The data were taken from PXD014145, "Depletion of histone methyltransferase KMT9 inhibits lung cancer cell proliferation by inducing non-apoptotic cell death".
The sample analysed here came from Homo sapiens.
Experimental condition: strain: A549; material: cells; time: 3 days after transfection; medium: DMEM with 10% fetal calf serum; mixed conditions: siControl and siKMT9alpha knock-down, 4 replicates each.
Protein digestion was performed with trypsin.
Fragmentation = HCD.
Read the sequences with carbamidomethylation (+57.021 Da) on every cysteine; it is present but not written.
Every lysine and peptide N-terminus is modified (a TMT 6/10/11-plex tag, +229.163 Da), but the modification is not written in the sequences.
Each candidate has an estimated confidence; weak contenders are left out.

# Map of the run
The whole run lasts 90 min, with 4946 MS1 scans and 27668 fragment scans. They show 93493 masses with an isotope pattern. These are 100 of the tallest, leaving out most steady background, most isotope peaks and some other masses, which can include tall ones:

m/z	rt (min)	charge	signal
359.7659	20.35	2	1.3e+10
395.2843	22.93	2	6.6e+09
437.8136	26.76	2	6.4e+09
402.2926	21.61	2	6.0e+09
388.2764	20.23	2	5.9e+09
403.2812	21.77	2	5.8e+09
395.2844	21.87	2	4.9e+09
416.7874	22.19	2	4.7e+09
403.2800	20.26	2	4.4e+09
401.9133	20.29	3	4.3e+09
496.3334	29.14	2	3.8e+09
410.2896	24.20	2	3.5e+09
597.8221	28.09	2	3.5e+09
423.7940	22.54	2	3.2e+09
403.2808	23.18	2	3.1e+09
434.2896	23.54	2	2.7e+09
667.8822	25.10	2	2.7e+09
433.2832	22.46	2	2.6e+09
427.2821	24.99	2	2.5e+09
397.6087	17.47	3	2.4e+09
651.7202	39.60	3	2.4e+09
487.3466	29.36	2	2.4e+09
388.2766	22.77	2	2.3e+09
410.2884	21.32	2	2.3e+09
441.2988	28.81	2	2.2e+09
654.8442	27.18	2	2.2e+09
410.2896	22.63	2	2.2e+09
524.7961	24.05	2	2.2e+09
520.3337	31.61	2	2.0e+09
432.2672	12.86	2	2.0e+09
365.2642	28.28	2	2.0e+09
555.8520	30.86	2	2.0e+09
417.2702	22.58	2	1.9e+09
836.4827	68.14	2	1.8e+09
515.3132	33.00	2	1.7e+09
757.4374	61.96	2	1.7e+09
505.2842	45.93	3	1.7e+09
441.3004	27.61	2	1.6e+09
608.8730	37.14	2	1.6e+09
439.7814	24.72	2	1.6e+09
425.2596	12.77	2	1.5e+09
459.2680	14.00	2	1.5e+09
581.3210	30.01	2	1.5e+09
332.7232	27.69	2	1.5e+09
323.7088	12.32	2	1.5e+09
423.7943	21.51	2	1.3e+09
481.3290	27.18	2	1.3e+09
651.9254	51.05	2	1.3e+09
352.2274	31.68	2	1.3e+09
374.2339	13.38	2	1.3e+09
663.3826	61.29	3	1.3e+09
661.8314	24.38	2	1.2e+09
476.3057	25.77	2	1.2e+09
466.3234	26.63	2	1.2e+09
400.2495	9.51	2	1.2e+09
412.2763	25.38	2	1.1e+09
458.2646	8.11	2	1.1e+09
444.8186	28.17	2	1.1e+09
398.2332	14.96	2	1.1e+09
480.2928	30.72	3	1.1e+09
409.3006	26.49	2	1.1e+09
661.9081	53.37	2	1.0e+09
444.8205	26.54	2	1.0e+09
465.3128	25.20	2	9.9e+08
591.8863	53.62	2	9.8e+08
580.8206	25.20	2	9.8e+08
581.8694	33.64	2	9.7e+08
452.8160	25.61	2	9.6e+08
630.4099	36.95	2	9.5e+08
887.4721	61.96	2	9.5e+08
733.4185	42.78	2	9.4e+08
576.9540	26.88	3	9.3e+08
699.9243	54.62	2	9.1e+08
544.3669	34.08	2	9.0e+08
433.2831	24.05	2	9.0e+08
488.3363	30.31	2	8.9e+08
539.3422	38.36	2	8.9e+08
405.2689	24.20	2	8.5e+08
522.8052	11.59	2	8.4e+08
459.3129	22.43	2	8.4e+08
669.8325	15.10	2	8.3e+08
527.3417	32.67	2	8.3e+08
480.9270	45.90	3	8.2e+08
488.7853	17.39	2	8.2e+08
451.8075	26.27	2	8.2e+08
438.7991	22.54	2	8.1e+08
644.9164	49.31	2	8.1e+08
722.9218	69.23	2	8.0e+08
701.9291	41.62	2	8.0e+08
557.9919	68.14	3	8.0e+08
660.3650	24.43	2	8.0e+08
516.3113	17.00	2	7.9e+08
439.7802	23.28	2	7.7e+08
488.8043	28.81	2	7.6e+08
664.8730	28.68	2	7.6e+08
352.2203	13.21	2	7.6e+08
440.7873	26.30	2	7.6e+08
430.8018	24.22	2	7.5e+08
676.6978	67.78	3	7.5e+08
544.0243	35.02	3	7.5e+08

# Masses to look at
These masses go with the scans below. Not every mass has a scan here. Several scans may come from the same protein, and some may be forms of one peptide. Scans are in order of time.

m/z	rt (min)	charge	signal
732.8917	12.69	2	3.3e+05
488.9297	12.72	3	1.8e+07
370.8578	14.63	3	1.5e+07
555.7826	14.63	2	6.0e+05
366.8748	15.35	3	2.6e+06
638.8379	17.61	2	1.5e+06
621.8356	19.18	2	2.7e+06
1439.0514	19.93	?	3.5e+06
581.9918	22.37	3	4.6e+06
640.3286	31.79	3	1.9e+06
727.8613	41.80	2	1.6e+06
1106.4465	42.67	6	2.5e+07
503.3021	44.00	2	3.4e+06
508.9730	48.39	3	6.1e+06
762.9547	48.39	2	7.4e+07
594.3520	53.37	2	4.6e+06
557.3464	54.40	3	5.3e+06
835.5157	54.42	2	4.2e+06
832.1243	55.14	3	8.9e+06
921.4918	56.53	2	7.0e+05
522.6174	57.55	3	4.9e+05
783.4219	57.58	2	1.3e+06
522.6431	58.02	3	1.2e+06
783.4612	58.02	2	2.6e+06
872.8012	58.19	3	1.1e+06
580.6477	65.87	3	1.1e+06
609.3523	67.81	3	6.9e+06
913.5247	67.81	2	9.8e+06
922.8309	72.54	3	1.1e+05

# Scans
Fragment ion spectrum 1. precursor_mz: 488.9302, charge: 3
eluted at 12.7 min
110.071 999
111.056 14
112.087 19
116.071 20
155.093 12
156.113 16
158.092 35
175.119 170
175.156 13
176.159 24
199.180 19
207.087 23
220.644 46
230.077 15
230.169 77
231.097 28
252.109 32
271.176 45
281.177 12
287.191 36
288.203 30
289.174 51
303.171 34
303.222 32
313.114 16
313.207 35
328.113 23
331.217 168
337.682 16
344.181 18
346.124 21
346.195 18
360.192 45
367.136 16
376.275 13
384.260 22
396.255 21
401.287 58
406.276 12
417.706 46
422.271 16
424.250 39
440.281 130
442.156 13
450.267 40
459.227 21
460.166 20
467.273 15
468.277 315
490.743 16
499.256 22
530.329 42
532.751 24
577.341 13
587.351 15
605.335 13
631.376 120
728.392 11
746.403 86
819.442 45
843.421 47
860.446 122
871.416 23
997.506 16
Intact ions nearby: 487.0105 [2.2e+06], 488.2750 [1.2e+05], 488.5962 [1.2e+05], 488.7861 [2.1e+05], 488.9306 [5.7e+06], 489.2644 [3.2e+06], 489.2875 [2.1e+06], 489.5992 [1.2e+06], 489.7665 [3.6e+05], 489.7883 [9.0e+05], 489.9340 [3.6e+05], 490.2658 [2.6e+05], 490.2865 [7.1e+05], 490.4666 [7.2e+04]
Top hit: THHNDTELIR (99%)
Peaks accounted for: 175.119 y1, 288.203 y2, 401.287 y3, 530.329 y4, 631.376 y5, 746.403 y6, 860.446 y7, 997.506 y8, 499.256 y8²⁺, 331.217 b1, 468.277 b2, 605.335 b3, 303.171 b3²⁺, 360.192 b4²⁺, 417.706 b5²⁺, 532.751 b7²⁺, 158.092 y1-NH3, 271.176 y2-NH3, 384.260 y3-NH3, 728.392 y6-H2O, 843.421 y7-NH3, 490.743 y8-NH3²⁺, 450.267 b2-H2O, 459.227 b6-H2O²⁺, 303.222 a1, 440.281 a2, 577.341 a3, 230.077 internal ND, 231.097 internal TE, 252.109 internal HN, 328.113 internal DTE-H2O, 344.181 internal TEL, 346.124 internal DTE, 367.136 internal HND, 460.166 internal NDTE, 110.071 immonium H, 112.087 immonium R-NH3, 230.169 whole tag

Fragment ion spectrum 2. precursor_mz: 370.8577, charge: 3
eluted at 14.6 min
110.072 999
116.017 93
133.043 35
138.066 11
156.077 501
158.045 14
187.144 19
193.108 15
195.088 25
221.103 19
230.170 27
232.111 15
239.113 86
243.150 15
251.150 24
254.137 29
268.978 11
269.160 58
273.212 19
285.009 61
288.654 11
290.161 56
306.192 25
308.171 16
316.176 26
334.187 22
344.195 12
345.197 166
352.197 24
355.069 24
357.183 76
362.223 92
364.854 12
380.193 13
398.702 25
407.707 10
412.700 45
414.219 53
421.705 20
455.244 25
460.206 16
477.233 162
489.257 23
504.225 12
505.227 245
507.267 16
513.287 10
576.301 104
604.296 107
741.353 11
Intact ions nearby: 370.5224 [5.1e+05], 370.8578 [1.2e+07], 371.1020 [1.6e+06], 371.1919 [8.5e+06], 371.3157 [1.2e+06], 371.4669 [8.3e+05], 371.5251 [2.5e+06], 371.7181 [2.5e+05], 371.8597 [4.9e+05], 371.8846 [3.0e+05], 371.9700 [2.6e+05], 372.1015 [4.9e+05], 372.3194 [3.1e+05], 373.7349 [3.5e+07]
Top hit: DCVHTLH (99%)
Peaks accounted for: 156.077 y1, 269.160 y2, 507.267 y4, 254.137 y4²⁺, 345.197 b1, 505.227 b2, 604.296 b3, 741.353 b4, 421.705 b5²⁺, 138.066 y1-H2O, 251.150 y2-H2O, 352.197 y3-H2O, 489.257 y4-H2O, 412.700 b5-H2O²⁺, 477.233 a2, 576.301 a3, 364.854 precursor-H2O³⁺, 221.103 internal HT-H2O, 239.113 internal HT, 110.072 immonium H, 133.043 immonium C(cam), 230.170 whole tag

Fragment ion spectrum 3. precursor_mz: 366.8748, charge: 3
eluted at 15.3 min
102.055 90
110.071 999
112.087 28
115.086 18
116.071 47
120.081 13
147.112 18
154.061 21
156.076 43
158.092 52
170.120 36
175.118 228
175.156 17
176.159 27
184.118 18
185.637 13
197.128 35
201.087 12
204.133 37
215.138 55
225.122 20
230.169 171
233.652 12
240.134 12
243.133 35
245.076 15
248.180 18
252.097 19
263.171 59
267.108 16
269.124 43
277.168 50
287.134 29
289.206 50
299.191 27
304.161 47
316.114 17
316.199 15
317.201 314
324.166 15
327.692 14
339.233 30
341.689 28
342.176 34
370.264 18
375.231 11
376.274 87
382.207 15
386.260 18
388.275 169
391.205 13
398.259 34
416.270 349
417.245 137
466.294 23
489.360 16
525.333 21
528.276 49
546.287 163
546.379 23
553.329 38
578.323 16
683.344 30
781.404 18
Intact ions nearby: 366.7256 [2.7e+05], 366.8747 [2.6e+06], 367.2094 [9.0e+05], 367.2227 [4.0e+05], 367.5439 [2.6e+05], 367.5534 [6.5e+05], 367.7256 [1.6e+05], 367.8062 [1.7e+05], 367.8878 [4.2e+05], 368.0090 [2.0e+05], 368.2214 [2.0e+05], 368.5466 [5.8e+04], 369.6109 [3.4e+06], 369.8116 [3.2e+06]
Top hit: SVHELER (99%)
Peaks accounted for: 175.118 y1, 304.161 y2, 417.245 y3, 546.287 y4, 683.344 y5, 342.176 y5²⁺, 317.201 b1, 416.270 b2, 553.329 b3, 277.168 b3²⁺, 341.689 b4²⁺, 158.092 y1-NH3, 287.134 y2-NH3, 528.276 y4-H2O, 398.259 b2-H2O, 289.206 a1, 388.275 a2, 525.333 a3, 215.138 internal EL-CO, 225.122 internal EL-H2O, 243.133 internal EL, 267.108 internal HE, 102.055 immonium E, 110.071 immonium H, 112.087 immonium R-NH3, 230.169 whole tag

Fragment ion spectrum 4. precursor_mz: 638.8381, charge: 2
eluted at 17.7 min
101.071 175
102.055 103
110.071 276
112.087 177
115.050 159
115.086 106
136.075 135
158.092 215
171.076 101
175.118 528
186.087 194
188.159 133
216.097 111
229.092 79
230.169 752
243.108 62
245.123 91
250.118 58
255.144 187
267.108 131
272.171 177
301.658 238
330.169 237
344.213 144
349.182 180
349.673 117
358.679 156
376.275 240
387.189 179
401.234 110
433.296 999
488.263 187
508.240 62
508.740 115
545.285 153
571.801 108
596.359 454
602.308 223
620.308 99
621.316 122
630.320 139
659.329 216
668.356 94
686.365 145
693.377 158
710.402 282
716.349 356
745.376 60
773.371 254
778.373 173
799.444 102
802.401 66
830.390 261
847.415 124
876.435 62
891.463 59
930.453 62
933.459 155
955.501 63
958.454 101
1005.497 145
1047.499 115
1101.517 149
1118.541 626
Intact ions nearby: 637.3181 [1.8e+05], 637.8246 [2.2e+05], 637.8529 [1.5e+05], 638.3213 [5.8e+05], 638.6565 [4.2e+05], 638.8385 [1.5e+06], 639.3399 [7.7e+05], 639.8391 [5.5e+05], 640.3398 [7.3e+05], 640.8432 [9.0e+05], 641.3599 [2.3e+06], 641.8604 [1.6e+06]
Top hit: NGPSTLESSR (99%)
Peaks accounted for: 175.118 y1, 349.182 y3, 876.435 y8, 933.459 y9, 344.213 b1, 401.234 b2, 686.365 b5, 799.444 b6, 158.092 y1-NH3, 245.123 y2-NH3, 668.356 b5-H2O, 630.320 precursor-NH3²⁺, 102.055 immonium E, 112.087 immonium R-NH3, 230.169 whole tag

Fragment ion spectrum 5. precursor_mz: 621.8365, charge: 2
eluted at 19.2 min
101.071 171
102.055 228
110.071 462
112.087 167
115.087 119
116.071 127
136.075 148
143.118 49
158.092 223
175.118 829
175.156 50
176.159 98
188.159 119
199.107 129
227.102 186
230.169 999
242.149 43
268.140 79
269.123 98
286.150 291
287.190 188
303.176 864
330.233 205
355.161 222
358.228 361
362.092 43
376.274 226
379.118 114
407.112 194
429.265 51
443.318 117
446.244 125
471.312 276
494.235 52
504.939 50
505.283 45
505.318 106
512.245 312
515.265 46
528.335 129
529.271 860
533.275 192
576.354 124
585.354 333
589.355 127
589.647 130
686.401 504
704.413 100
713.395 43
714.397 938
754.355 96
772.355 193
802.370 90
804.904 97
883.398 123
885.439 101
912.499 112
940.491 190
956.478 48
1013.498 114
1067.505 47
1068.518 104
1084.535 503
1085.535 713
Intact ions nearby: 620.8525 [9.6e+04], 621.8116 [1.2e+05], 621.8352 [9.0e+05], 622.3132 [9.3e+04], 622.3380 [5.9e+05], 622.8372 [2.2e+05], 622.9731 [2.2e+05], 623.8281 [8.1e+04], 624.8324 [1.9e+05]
Top hit: GALGGEPEQR (99%)
Peaks accounted for: 175.118 y1, 303.176 y2, 529.271 y4, 772.355 y7, 885.439 y8, 956.478 y9, 287.190 b1, 358.228 b2, 471.312 b3, 528.335 b4, 585.354 b5, 714.397 b6, 940.491 b8, 158.092 y1-NH3, 286.150 y2-NH3, 512.245 y4-NH3, 330.233 a2, 443.318 a3, 686.401 a6, 912.499 a8, 199.107 internal EP-CO, 227.102 internal EP, 242.149 internal ALG, 355.161 internal PEQ, 101.071 immonium Q, 102.055 immonium E, 112.087 immonium R-NH3, 230.169 whole tag

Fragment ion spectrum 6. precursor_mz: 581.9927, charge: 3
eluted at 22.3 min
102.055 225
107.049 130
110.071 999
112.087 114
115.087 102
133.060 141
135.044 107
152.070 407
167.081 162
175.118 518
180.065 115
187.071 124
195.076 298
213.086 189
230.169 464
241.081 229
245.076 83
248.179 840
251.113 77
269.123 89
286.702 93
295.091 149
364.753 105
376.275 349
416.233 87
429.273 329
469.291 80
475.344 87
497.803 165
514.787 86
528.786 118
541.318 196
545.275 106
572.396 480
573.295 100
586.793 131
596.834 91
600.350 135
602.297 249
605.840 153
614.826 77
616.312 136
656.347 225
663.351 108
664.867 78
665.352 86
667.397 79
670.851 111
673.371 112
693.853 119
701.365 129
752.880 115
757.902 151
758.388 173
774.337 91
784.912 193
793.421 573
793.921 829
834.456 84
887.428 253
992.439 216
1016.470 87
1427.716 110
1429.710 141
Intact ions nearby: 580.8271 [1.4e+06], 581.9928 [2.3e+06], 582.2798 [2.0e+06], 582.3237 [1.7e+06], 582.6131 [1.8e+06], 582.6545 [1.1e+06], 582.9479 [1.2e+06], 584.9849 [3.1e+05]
Top hit: GEEGVGEERPVK (99%)
Peaks accounted for: 376.275 y1, 475.344 y2, 572.396 y3, 286.702 y3²⁺, 364.753 y4²⁺, 429.273 y5²⁺, 600.350 y9²⁺, 664.867 y10²⁺, 416.233 b2, 545.275 b3, 602.297 b4, 701.365 b5, 758.388 b6, 887.428 b7, 1016.470 b8, 586.793 b9²⁺, 673.371 a5, 102.055 immonium E, 112.087 immonium R-NH3, 230.169 whole tag

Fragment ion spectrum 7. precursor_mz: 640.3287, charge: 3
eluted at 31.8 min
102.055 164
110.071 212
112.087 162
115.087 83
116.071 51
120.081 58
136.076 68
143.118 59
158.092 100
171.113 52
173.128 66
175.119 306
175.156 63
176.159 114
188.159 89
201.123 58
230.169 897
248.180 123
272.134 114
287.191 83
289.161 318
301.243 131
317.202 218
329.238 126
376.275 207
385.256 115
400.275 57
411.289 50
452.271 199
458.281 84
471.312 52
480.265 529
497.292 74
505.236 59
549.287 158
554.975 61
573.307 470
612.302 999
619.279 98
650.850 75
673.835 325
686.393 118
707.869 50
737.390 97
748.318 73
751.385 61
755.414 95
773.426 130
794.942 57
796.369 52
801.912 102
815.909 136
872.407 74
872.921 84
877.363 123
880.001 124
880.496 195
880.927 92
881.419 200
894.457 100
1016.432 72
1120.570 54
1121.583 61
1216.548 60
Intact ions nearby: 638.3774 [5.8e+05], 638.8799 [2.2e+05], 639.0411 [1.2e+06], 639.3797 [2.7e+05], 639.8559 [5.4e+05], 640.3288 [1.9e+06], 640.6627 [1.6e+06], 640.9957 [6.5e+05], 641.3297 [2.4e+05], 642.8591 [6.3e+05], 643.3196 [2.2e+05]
Top hit: VEDLSLREENSENR (99%)
Peaks accounted for: 175.119 y1, 289.161 y2, 505.236 y4, 619.279 y5, 748.318 y6, 877.363 y7, 673.835 y11²⁺, 329.238 b1, 458.281 b2, 573.307 b3, 686.393 b4, 773.426 b5, 650.850 b9²⁺, 707.869 b10²⁺, 751.385 b11²⁺, 815.909 b12²⁺, 158.092 y1-NH3, 272.134 y2-NH3, 1016.432 y8-NH3, 1216.548 y10-NH3, 755.414 b5-H2O, 301.243 a1, 102.055 immonium E, 112.087 immonium R-NH3, 230.169 whole tag

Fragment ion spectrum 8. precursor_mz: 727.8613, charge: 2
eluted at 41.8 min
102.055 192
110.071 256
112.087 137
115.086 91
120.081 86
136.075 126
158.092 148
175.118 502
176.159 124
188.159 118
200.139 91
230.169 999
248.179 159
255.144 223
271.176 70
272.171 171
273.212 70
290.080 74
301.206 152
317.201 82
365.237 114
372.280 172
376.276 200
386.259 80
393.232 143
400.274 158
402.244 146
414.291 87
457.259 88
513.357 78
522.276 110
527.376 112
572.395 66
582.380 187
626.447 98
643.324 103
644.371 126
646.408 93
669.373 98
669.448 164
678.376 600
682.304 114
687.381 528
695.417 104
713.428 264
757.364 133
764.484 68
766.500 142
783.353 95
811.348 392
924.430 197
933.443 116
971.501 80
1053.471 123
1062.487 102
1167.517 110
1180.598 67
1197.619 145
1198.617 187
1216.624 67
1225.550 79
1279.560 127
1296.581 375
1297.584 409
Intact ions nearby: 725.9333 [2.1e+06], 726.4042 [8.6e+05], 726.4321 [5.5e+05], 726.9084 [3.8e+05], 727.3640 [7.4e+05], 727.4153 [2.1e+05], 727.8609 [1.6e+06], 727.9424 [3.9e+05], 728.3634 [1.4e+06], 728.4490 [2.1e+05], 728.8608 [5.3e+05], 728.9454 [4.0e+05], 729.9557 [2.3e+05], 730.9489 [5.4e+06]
Top hit: YECELENLR (99%)
Peaks accounted for: 175.118 y1, 402.244 y3, 644.371 y5, 933.443 y7, 1062.487 y8, 393.232 b1, 522.276 b2, 682.304 b3, 811.348 b4, 924.430 b5, 1053.471 b6, 1167.517 b7, 158.092 y1-NH3, 271.176 y2-NH3, 365.237 a1, 783.353 a4, 102.055 immonium E, 112.087 immonium R-NH3, 136.075 immonium Y, 230.169 whole tag

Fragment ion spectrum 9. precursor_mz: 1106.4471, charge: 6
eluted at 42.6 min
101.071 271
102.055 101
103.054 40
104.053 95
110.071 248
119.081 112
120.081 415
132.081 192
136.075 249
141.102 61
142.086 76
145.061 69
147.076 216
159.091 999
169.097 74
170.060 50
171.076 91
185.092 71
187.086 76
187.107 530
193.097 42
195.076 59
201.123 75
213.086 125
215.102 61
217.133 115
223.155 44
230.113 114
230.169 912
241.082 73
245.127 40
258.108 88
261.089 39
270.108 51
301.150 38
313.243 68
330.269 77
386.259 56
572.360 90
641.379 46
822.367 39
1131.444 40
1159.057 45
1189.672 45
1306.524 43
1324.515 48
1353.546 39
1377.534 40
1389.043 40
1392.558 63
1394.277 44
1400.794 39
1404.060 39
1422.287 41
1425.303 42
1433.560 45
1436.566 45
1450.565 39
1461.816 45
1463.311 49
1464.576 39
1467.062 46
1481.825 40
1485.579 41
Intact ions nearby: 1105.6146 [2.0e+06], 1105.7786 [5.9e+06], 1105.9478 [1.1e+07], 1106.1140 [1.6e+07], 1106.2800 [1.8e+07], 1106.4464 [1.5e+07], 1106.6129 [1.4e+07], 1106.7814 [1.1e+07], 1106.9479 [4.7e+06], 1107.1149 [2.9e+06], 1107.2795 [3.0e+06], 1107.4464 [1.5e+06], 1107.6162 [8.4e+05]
Top hit: not identified

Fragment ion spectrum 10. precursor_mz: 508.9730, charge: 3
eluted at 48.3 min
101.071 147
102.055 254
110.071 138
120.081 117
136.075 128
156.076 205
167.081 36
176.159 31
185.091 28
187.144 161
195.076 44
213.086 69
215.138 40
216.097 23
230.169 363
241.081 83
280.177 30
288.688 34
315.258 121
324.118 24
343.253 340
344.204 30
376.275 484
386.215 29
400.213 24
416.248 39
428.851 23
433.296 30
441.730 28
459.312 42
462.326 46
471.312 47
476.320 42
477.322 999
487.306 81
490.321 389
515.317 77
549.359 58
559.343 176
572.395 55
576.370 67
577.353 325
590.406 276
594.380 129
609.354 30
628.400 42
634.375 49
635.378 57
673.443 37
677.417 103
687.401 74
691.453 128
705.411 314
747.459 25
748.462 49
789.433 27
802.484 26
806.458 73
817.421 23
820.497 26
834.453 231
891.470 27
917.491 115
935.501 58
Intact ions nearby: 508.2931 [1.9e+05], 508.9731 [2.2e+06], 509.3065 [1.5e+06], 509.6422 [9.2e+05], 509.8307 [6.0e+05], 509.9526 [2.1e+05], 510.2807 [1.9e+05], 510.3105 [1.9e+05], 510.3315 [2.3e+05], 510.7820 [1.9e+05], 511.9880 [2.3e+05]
Top hit: IFSQETLTK (99%)
Peaks accounted for: 376.275 y1, 477.322 y2, 590.406 y3, 691.453 y4, 820.497 y5, 343.253 b1, 490.321 b2, 577.353 b3, 705.411 b4, 834.453 b5, 935.501 b6, 459.312 y2-H2O, 572.395 y3-H2O, 673.443 y4-H2O, 802.484 y5-H2O, 559.343 b3-H2O, 687.401 b4-H2O, 817.421 b5-NH3, 917.491 b6-H2O, 315.258 a1, 462.326 a2, 549.359 a3, 677.417 a4, 806.458 a5, 187.144 internal TL-CO, 215.138 internal TL, 216.097 internal SQ, 101.071 immonium Q, 102.055 immonium E, 120.081 immonium F, 230.169 whole tag

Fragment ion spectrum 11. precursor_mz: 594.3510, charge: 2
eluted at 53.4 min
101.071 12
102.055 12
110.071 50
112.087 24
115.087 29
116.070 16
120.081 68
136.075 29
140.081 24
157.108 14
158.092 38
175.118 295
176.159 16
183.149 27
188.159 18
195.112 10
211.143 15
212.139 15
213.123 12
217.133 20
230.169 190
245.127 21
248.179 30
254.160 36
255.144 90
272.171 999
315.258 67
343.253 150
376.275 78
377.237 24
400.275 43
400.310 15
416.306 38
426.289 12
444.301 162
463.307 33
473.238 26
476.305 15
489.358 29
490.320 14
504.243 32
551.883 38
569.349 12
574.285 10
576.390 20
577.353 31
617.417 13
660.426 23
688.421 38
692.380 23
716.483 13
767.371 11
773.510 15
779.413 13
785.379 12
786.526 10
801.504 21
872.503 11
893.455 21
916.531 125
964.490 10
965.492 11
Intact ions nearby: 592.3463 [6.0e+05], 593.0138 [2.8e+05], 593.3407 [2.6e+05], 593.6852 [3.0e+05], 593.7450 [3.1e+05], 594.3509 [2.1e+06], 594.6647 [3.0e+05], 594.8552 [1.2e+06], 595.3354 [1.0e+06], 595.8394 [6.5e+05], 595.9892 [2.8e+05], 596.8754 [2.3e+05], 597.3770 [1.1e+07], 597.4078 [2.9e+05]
Top hit: LTPFLDPR (98%)
Peaks accounted for: 175.118 y1, 272.171 y2, 343.253 b1, 444.301 b2, 688.421 b4, 801.504 b5, 916.531 b6, 157.108 y1-H2O, 158.092 y1-NH3, 254.160 y2-H2O, 255.144 y2-NH3, 426.289 b2-H2O, 315.258 a1, 416.306 a2, 660.426 a4, 773.510 a5, 217.133 internal PF-CO, 245.127 internal PF, 473.238 internal PFLD, 112.087 immonium R-NH3, 120.081 immonium F, 230.169 whole tag

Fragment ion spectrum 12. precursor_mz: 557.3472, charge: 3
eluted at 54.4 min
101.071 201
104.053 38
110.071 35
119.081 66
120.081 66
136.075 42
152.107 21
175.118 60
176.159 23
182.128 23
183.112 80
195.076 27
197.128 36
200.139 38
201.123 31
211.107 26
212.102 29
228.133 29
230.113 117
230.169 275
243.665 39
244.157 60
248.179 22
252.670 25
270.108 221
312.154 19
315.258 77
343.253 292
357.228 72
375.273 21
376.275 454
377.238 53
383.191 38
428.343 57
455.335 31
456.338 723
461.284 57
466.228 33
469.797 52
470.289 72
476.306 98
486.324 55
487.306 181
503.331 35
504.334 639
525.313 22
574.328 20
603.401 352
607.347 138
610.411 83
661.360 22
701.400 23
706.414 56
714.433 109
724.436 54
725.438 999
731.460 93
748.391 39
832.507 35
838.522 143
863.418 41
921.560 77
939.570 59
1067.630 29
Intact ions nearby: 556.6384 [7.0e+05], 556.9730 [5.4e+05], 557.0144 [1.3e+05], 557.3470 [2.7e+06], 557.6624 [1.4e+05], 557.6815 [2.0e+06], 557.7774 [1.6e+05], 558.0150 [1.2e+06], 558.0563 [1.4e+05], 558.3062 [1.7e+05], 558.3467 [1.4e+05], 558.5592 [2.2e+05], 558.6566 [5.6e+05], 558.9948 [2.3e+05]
Top hit: LLPGDLTQVQK (99%)
Peaks accounted for: 376.275 y1, 504.334 y2, 252.670 y2²⁺, 603.401 y3, 731.460 y4, 832.507 y5, 343.253 b1, 456.338 b2, 610.411 b4, 725.438 b5, 838.522 b6, 939.570 b7, 1067.630 b8, 486.324 y2-H2O, 487.306 y2-NH3, 244.157 y2-NH3²⁺, 714.433 y4-NH3, 921.560 b7-H2O, 315.258 a1, 428.343 a2, 200.139 internal QV-CO, 212.102 internal TQ-H2O, 228.133 internal QV, 230.113 internal TQ, 270.108 internal PGD, 383.191 internal LPGD, 101.071 immonium Q, 230.169 whole tag

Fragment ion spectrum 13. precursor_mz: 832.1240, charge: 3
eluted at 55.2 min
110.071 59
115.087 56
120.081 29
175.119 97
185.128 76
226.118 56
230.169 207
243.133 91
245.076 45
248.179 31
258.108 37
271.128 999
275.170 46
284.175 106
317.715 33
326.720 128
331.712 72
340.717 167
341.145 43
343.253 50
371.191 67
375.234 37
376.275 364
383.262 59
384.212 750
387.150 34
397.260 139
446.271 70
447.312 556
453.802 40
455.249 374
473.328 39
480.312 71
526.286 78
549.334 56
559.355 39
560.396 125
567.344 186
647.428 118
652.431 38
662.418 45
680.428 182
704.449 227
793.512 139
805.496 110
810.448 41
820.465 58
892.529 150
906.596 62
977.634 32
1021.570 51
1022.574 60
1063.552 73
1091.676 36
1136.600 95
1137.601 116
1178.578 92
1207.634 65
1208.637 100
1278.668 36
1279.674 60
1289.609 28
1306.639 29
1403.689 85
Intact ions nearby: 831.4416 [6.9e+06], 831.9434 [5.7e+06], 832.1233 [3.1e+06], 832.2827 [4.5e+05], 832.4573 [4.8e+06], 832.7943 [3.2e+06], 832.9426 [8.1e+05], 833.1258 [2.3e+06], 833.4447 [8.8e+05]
Top hit: LHSIILANPQDNENFIATVR (99%)
Peaks accounted for: 175.119 y1, 375.234 y3, 446.271 y4, 559.355 y5, 820.465 y7, 1063.552 y9, 1178.578 y10, 1306.639 y11, 1403.689 y12, 343.253 b1, 480.312 b2, 567.344 b3, 284.175 b3²⁺, 680.428 b4, 340.717 b4²⁺, 793.512 b5, 397.260 b5²⁺, 906.596 b6, 453.802 b6²⁺, 977.634 b7, 1091.676 b8, 1289.609 y11-NH3, 549.334 b3-H2O, 275.170 b3-H2O²⁺, 662.418 b4-H2O, 331.712 b4-H2O²⁺, 652.431 a4, 341.145 internal PQD, 110.071 immonium H, 120.081 immonium F, 230.169 whole tag

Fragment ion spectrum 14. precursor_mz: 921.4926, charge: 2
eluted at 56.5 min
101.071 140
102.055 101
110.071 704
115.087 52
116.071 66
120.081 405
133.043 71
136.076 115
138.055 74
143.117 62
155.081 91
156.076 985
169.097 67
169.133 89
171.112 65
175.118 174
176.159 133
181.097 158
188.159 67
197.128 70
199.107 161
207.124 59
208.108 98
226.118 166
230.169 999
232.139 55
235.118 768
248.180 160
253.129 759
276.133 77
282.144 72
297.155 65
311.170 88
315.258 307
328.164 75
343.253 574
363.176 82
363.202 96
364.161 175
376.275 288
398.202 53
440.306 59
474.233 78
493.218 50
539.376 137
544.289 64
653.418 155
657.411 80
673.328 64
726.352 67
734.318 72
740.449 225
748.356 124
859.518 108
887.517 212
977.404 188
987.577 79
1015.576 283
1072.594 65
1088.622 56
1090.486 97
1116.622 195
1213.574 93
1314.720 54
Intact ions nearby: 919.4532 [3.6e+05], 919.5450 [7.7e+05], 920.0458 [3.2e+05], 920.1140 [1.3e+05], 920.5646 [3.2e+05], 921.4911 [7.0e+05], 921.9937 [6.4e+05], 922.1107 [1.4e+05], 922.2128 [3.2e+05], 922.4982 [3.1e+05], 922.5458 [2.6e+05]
Top hit: LPVNSFQTPTFQPH (99%)
Peaks accounted for: 156.076 y1, 253.129 y2, 726.352 y6, 343.253 b1, 440.306 b2, 539.376 b3, 653.418 b4, 740.449 b5, 887.517 b6, 1015.576 b7, 1116.622 b8, 1314.720 b10, 235.118 y2-H2O, 363.176 y3-H2O, 364.161 y3-NH3, 315.258 a1, 859.518 a6, 987.577 a7, 1088.622 a8, 169.133 internal PV-CO, 171.112 internal TP-CO, 181.097 internal TP-H2O, 197.128 internal PV, 199.107 internal TP, 226.118 internal QP, 276.133 internal FQ, 311.170 internal PVN, 398.202 internal PVNS, 474.233 internal FQTP, 673.328 internal PVNSFQ, 101.071 immonium Q, 110.071 immonium H, 120.081 immonium F, 230.169 whole tag

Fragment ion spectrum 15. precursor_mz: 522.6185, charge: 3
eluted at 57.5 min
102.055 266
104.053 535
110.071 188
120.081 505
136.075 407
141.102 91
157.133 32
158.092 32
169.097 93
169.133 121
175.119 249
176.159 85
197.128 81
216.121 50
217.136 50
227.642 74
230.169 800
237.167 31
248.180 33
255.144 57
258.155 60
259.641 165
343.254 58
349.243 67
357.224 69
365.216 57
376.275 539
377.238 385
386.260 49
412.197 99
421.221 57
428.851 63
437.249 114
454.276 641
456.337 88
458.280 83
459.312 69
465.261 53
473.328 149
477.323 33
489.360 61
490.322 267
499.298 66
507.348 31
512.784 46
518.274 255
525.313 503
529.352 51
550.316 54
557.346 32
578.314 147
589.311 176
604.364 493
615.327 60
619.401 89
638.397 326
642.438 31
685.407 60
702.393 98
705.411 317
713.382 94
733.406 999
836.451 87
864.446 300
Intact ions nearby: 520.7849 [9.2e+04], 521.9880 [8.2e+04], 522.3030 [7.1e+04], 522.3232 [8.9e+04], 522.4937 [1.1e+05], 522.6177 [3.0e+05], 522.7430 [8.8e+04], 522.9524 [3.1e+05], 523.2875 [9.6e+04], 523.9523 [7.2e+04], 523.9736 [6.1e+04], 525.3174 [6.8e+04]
Top hit: FLNEMIAPVM[+15.9949]R (99%)
Peaks accounted for: 175.119 y1, 421.221 y3, 518.274 y4, 259.641 y4²⁺, 589.311 y5, 702.393 y6, 377.238 b1, 490.322 b2, 604.364 b3, 733.406 b4, 864.446 b5, 158.092 y1-NH3, 258.155 y2-CH4SO, 357.224 y3-CH4SO, 454.276 y4-CH4SO, 227.642 y4-CH4SO²⁺, 525.313 y5-CH4SO, 638.397 y6-CH4SO, 349.243 a1, 705.411 a4, 836.451 a5, 141.102 internal AP-CO, 169.097 internal AP, 169.133 internal PV-CO, 197.128 internal PV, 102.055 immonium E, 104.053 immonium M, 120.081 immonium F, 230.169 whole tag

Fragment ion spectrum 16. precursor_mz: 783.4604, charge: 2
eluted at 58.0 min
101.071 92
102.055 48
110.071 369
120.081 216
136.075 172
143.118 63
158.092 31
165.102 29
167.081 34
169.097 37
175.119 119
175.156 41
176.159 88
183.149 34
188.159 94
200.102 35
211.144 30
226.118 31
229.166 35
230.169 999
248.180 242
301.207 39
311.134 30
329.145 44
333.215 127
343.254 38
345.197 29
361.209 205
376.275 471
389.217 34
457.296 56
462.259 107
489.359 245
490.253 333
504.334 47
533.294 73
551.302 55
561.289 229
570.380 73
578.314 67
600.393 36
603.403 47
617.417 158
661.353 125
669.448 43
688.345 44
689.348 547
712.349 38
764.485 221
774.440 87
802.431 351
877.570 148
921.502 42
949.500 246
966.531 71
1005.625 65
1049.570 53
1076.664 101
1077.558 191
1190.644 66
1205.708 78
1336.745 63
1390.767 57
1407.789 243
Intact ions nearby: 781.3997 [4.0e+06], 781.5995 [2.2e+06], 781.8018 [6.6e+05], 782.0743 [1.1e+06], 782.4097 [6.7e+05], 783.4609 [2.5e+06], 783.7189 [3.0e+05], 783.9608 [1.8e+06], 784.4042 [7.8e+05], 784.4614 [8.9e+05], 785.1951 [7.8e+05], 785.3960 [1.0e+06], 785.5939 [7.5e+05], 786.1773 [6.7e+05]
Top hit: MEAQLFQLK (99%)
Peaks accounted for: 376.275 y1, 489.359 y2, 617.417 y3, 764.485 y4, 877.570 y5, 1005.625 y6, 1076.664 y7, 1205.708 y8, 361.209 b1, 490.253 b2, 561.289 b3, 689.348 b4, 802.431 b5, 949.500 b6, 1077.558 b7, 1190.644 b8, 600.393 y3-NH3, 333.215 a1, 462.259 a2, 533.294 a3, 661.353 a4, 774.440 a5, 921.502 a6, 1049.570 a7, 200.102 internal AQ, 311.134 internal EAQ-H2O, 329.145 internal EAQ, 389.217 internal QLF, 101.071 immonium Q, 102.055 immonium E, 120.081 immonium F, 230.169 whole tag

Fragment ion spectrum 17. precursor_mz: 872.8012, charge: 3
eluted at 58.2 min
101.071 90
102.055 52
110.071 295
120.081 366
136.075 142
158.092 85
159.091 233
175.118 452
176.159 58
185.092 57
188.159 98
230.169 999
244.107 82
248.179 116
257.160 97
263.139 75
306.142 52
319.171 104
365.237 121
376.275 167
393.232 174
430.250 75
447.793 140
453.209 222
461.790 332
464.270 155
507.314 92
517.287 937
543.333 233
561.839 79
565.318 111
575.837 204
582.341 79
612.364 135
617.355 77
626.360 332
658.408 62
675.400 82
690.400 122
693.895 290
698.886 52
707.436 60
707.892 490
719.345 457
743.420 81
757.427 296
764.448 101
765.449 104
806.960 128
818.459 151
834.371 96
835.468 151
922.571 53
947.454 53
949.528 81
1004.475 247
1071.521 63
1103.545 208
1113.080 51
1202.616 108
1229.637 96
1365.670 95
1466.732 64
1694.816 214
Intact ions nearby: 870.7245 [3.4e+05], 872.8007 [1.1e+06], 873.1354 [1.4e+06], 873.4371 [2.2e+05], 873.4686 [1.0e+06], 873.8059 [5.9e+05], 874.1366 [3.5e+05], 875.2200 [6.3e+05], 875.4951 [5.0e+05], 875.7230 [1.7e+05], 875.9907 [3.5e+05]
Top hit: YATKPMTYVVGIDSDGWVR (99%)
Peaks accounted for: 175.118 y1, 517.287 y4, 719.345 y6, 834.371 y7, 947.454 y8, 1004.475 y9, 1103.545 y10, 1202.616 y11, 1365.670 y12, 1466.732 y13, 1694.816 y15, 393.232 b1, 464.270 b2, 565.318 b3, 922.571 b4, 461.790 b4²⁺, 575.837 b6²⁺, 626.360 b7²⁺, 707.892 b8²⁺, 757.427 b9²⁺, 806.960 b10²⁺, 835.468 b11²⁺, 949.528 b13²⁺, 158.092 y1-NH3, 257.160 y2-NH3, 617.355 b7-H2O²⁺, 698.886 b8-H2O²⁺, 365.237 a1, 244.107 internal GW, 263.139 internal YV, 136.075 immonium Y, 159.091 immonium W, 230.169 whole tag

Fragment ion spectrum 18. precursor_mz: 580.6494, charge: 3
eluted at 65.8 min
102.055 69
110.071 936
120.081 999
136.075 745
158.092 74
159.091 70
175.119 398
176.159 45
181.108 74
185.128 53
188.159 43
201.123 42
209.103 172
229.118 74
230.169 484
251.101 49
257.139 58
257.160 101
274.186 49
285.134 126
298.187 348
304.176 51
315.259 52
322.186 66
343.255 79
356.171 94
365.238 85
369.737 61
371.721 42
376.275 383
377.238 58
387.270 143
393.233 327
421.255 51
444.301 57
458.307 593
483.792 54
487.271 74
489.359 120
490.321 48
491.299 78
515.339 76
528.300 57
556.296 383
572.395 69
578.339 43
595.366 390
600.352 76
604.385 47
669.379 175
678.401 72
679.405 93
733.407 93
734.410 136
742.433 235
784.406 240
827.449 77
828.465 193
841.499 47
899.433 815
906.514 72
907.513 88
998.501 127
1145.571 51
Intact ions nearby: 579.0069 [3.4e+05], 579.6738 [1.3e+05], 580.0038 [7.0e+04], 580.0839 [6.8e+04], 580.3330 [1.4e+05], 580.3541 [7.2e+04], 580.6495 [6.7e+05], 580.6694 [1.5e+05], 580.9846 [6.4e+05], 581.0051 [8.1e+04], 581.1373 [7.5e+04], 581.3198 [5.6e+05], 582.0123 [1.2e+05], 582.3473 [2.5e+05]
Top hit: YYIDDVFHALVR (99%)
Peaks accounted for: 175.119 y1, 274.186 y2, 387.270 y3, 458.307 y4, 595.366 y5, 298.187 y5²⁺, 742.433 y6, 371.721 y6²⁺, 841.499 y7, 421.255 y7²⁺, 393.233 b1, 556.296 b2, 669.379 b3, 784.406 b4, 899.433 b5, 998.501 b6, 1145.571 b7, 158.092 y1-NH3, 257.160 y2-NH3, 578.339 y5-NH3, 365.238 a1, 528.300 a2, 181.108 internal HA-CO, 185.128 internal AL, 201.123 internal ID-CO, 209.103 internal HA, 229.118 internal ID, 257.139 internal FH-CO, 285.134 internal FH, 322.186 internal HAL, 356.171 internal FHA, 110.071 immonium H, 120.081 immonium F, 136.075 immonium Y, 230.169 whole tag

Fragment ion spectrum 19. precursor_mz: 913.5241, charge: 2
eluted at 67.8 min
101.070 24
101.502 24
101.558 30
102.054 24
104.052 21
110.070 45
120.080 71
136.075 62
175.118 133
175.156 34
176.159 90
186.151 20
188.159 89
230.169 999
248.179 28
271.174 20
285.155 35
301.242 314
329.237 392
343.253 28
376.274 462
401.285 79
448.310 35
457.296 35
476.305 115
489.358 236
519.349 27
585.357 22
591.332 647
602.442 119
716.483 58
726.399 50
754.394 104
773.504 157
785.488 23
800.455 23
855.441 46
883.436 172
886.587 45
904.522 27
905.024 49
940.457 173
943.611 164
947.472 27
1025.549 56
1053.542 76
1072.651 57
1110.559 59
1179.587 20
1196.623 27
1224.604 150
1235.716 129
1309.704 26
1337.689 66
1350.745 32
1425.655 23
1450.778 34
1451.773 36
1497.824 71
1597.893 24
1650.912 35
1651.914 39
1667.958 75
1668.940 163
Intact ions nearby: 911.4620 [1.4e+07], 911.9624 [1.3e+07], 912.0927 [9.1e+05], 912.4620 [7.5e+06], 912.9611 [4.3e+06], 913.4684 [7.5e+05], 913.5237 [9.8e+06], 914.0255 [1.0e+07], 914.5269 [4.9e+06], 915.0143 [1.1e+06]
Top hit: VFDYEGLGNLLK (99%)
Peaks accounted for: 376.274 y1, 489.358 y2, 602.442 y3, 716.483 y4, 773.504 y5, 886.587 y6, 943.611 y7, 1072.651 y8, 1235.716 y9, 1350.745 y10, 329.237 b1, 476.305 b2, 591.332 b3, 754.394 b4, 883.436 b5, 940.457 b6, 1053.542 b7, 1110.559 b8, 1224.604 b9, 1337.689 b10, 1450.778 b11, 301.242 a1, 448.310 a2, 726.399 a4, 855.441 a5, 1025.549 a7, 904.522 precursor-H2O²⁺, 285.155 internal LGN, 102.054 immonium E, 120.080 immonium F, 136.075 immonium Y, 230.169 whole tag, 905.024 precursor-H2O²⁺ 13C, 1451.773 b11 13C

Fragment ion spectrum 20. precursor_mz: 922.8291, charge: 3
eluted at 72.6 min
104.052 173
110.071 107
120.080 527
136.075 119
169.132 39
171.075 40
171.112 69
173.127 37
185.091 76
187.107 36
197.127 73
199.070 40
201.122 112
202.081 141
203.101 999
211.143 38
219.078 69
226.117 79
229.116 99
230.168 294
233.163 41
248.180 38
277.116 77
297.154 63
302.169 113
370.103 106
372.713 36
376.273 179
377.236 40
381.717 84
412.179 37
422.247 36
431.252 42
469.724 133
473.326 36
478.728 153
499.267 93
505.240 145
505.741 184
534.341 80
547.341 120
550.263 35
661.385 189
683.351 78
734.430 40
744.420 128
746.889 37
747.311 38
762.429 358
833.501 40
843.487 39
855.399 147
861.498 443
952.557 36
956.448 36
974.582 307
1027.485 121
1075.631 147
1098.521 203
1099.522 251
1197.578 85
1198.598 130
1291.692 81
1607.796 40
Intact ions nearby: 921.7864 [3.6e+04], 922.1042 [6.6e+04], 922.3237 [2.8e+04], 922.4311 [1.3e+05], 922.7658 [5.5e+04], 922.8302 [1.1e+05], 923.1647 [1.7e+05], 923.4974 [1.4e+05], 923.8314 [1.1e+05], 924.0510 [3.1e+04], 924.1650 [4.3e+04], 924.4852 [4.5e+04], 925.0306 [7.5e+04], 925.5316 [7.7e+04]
Top hit: FGLNTVLTTDNSDLFINSIGIVPS (90%)
Peaks accounted for: 203.101 y2, 302.169 y3, 377.236 b1, 547.341 b3, 661.385 b4, 762.429 b5, 861.498 b6, 974.582 b7, 1075.631 b8, 1291.692 b10, 1607.796 b13, 185.091 y2-H2O, 744.420 b5-H2O, 843.487 b6-H2O, 833.501 a6, 169.132 internal VP-CO, 171.112 internal GL, 173.127 internal TV-CO, 197.127 internal VP, 201.122 internal TV, 202.081 internal NS, 229.116 internal DL, 120.080 immonium F, 230.168 whole tag

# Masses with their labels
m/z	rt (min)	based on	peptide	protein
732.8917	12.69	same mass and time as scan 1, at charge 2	THHNDTELIR	GMPS
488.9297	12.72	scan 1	THHNDTELIR	GMPS
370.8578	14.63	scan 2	DCVHTLH	XPC
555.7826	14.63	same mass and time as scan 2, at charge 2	DCVHTLH	XPC
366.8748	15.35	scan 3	SVHELER	MYH14
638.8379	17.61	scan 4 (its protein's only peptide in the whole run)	NGPSTLESSR	RAD17 (rests on one peptide)
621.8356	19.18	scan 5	GALGGEPEQR	SOWAHC
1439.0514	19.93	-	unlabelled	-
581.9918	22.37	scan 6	GEEGVGEERPVK	SOWAHC
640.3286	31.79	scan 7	VEDLSLREENSENR	DOCK5
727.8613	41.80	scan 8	YECELENLR	GCC2
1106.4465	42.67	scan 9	unlabelled	-
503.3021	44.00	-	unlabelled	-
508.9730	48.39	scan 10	IFSQETLTK	PCYOX1
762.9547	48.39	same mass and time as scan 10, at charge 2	IFSQETLTK	PCYOX1
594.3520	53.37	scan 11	LTPFLDPR	INTS13
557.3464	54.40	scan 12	LLPGDLTQVQK	DOCK5
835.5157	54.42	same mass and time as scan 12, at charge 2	LLPGDLTQVQK	DOCK5
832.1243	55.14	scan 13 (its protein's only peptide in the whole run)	LHSIILANPQDNENFIATVR	HMG20A (rests on one peptide)
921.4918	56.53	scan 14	LPVNSFQTPTFQPH	ARHGAP35
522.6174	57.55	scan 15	FLNEMIAPVM[+15.9949]R	PCYOX1
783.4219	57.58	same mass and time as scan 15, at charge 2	FLNEMIAPVM[+15.9949]R	PCYOX1
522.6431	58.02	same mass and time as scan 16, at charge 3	MEAQLFQLK	GCC2
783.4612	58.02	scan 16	MEAQLFQLK	GCC2
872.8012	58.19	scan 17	YATKPMTYVVGIDSDGWVR	XPC
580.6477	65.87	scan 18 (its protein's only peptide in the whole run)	YYIDDVFHALVR	RIT1 (rests on one peptide)
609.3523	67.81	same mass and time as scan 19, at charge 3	VFDYEGLGNLLK	DOCK5
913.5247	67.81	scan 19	VFDYEGLGNLLK	DOCK5
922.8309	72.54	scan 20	FGLNTVLTTDNSDLFINSIGIVPS	PCYOX1

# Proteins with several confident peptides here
- Scans 2 and 17: 2 peptides of DNA repair protein complementing XP-C cells (XPC, Q01831). These scans cover residues 561-579 and 679-685 of its 940 residues.
- Scans 5 and 6: 2 peptides of Ankyrin repeat domain-containing protein SOWAHC (SOWAHC, Q53LP3). These scans cover residues 40-49 and 499-510 of its 525 residues.
- Scans 7, 12 and 19: 3 peptides of Dedicator of cytokinesis protein 5 (DOCK5, Q9H7D0). These scans cover residues 405-415, 1332-1343 and 1715-1728 of its 1870 residues.
- Scans 8 and 16: 2 peptides of GRIP and coiled-coil domain-containing protein 2 (GCC2, Q8IWJ2). These scans cover residues 295-303 and 1468-1476 of its 1684 residues.
- Scans 10, 15 and 20: 3 peptides of Prenylcysteine oxidase 1 (PCYOX1, Q9UHG3). These scans cover residues 212-222, 365-388 and 407-415 of its 505 residues.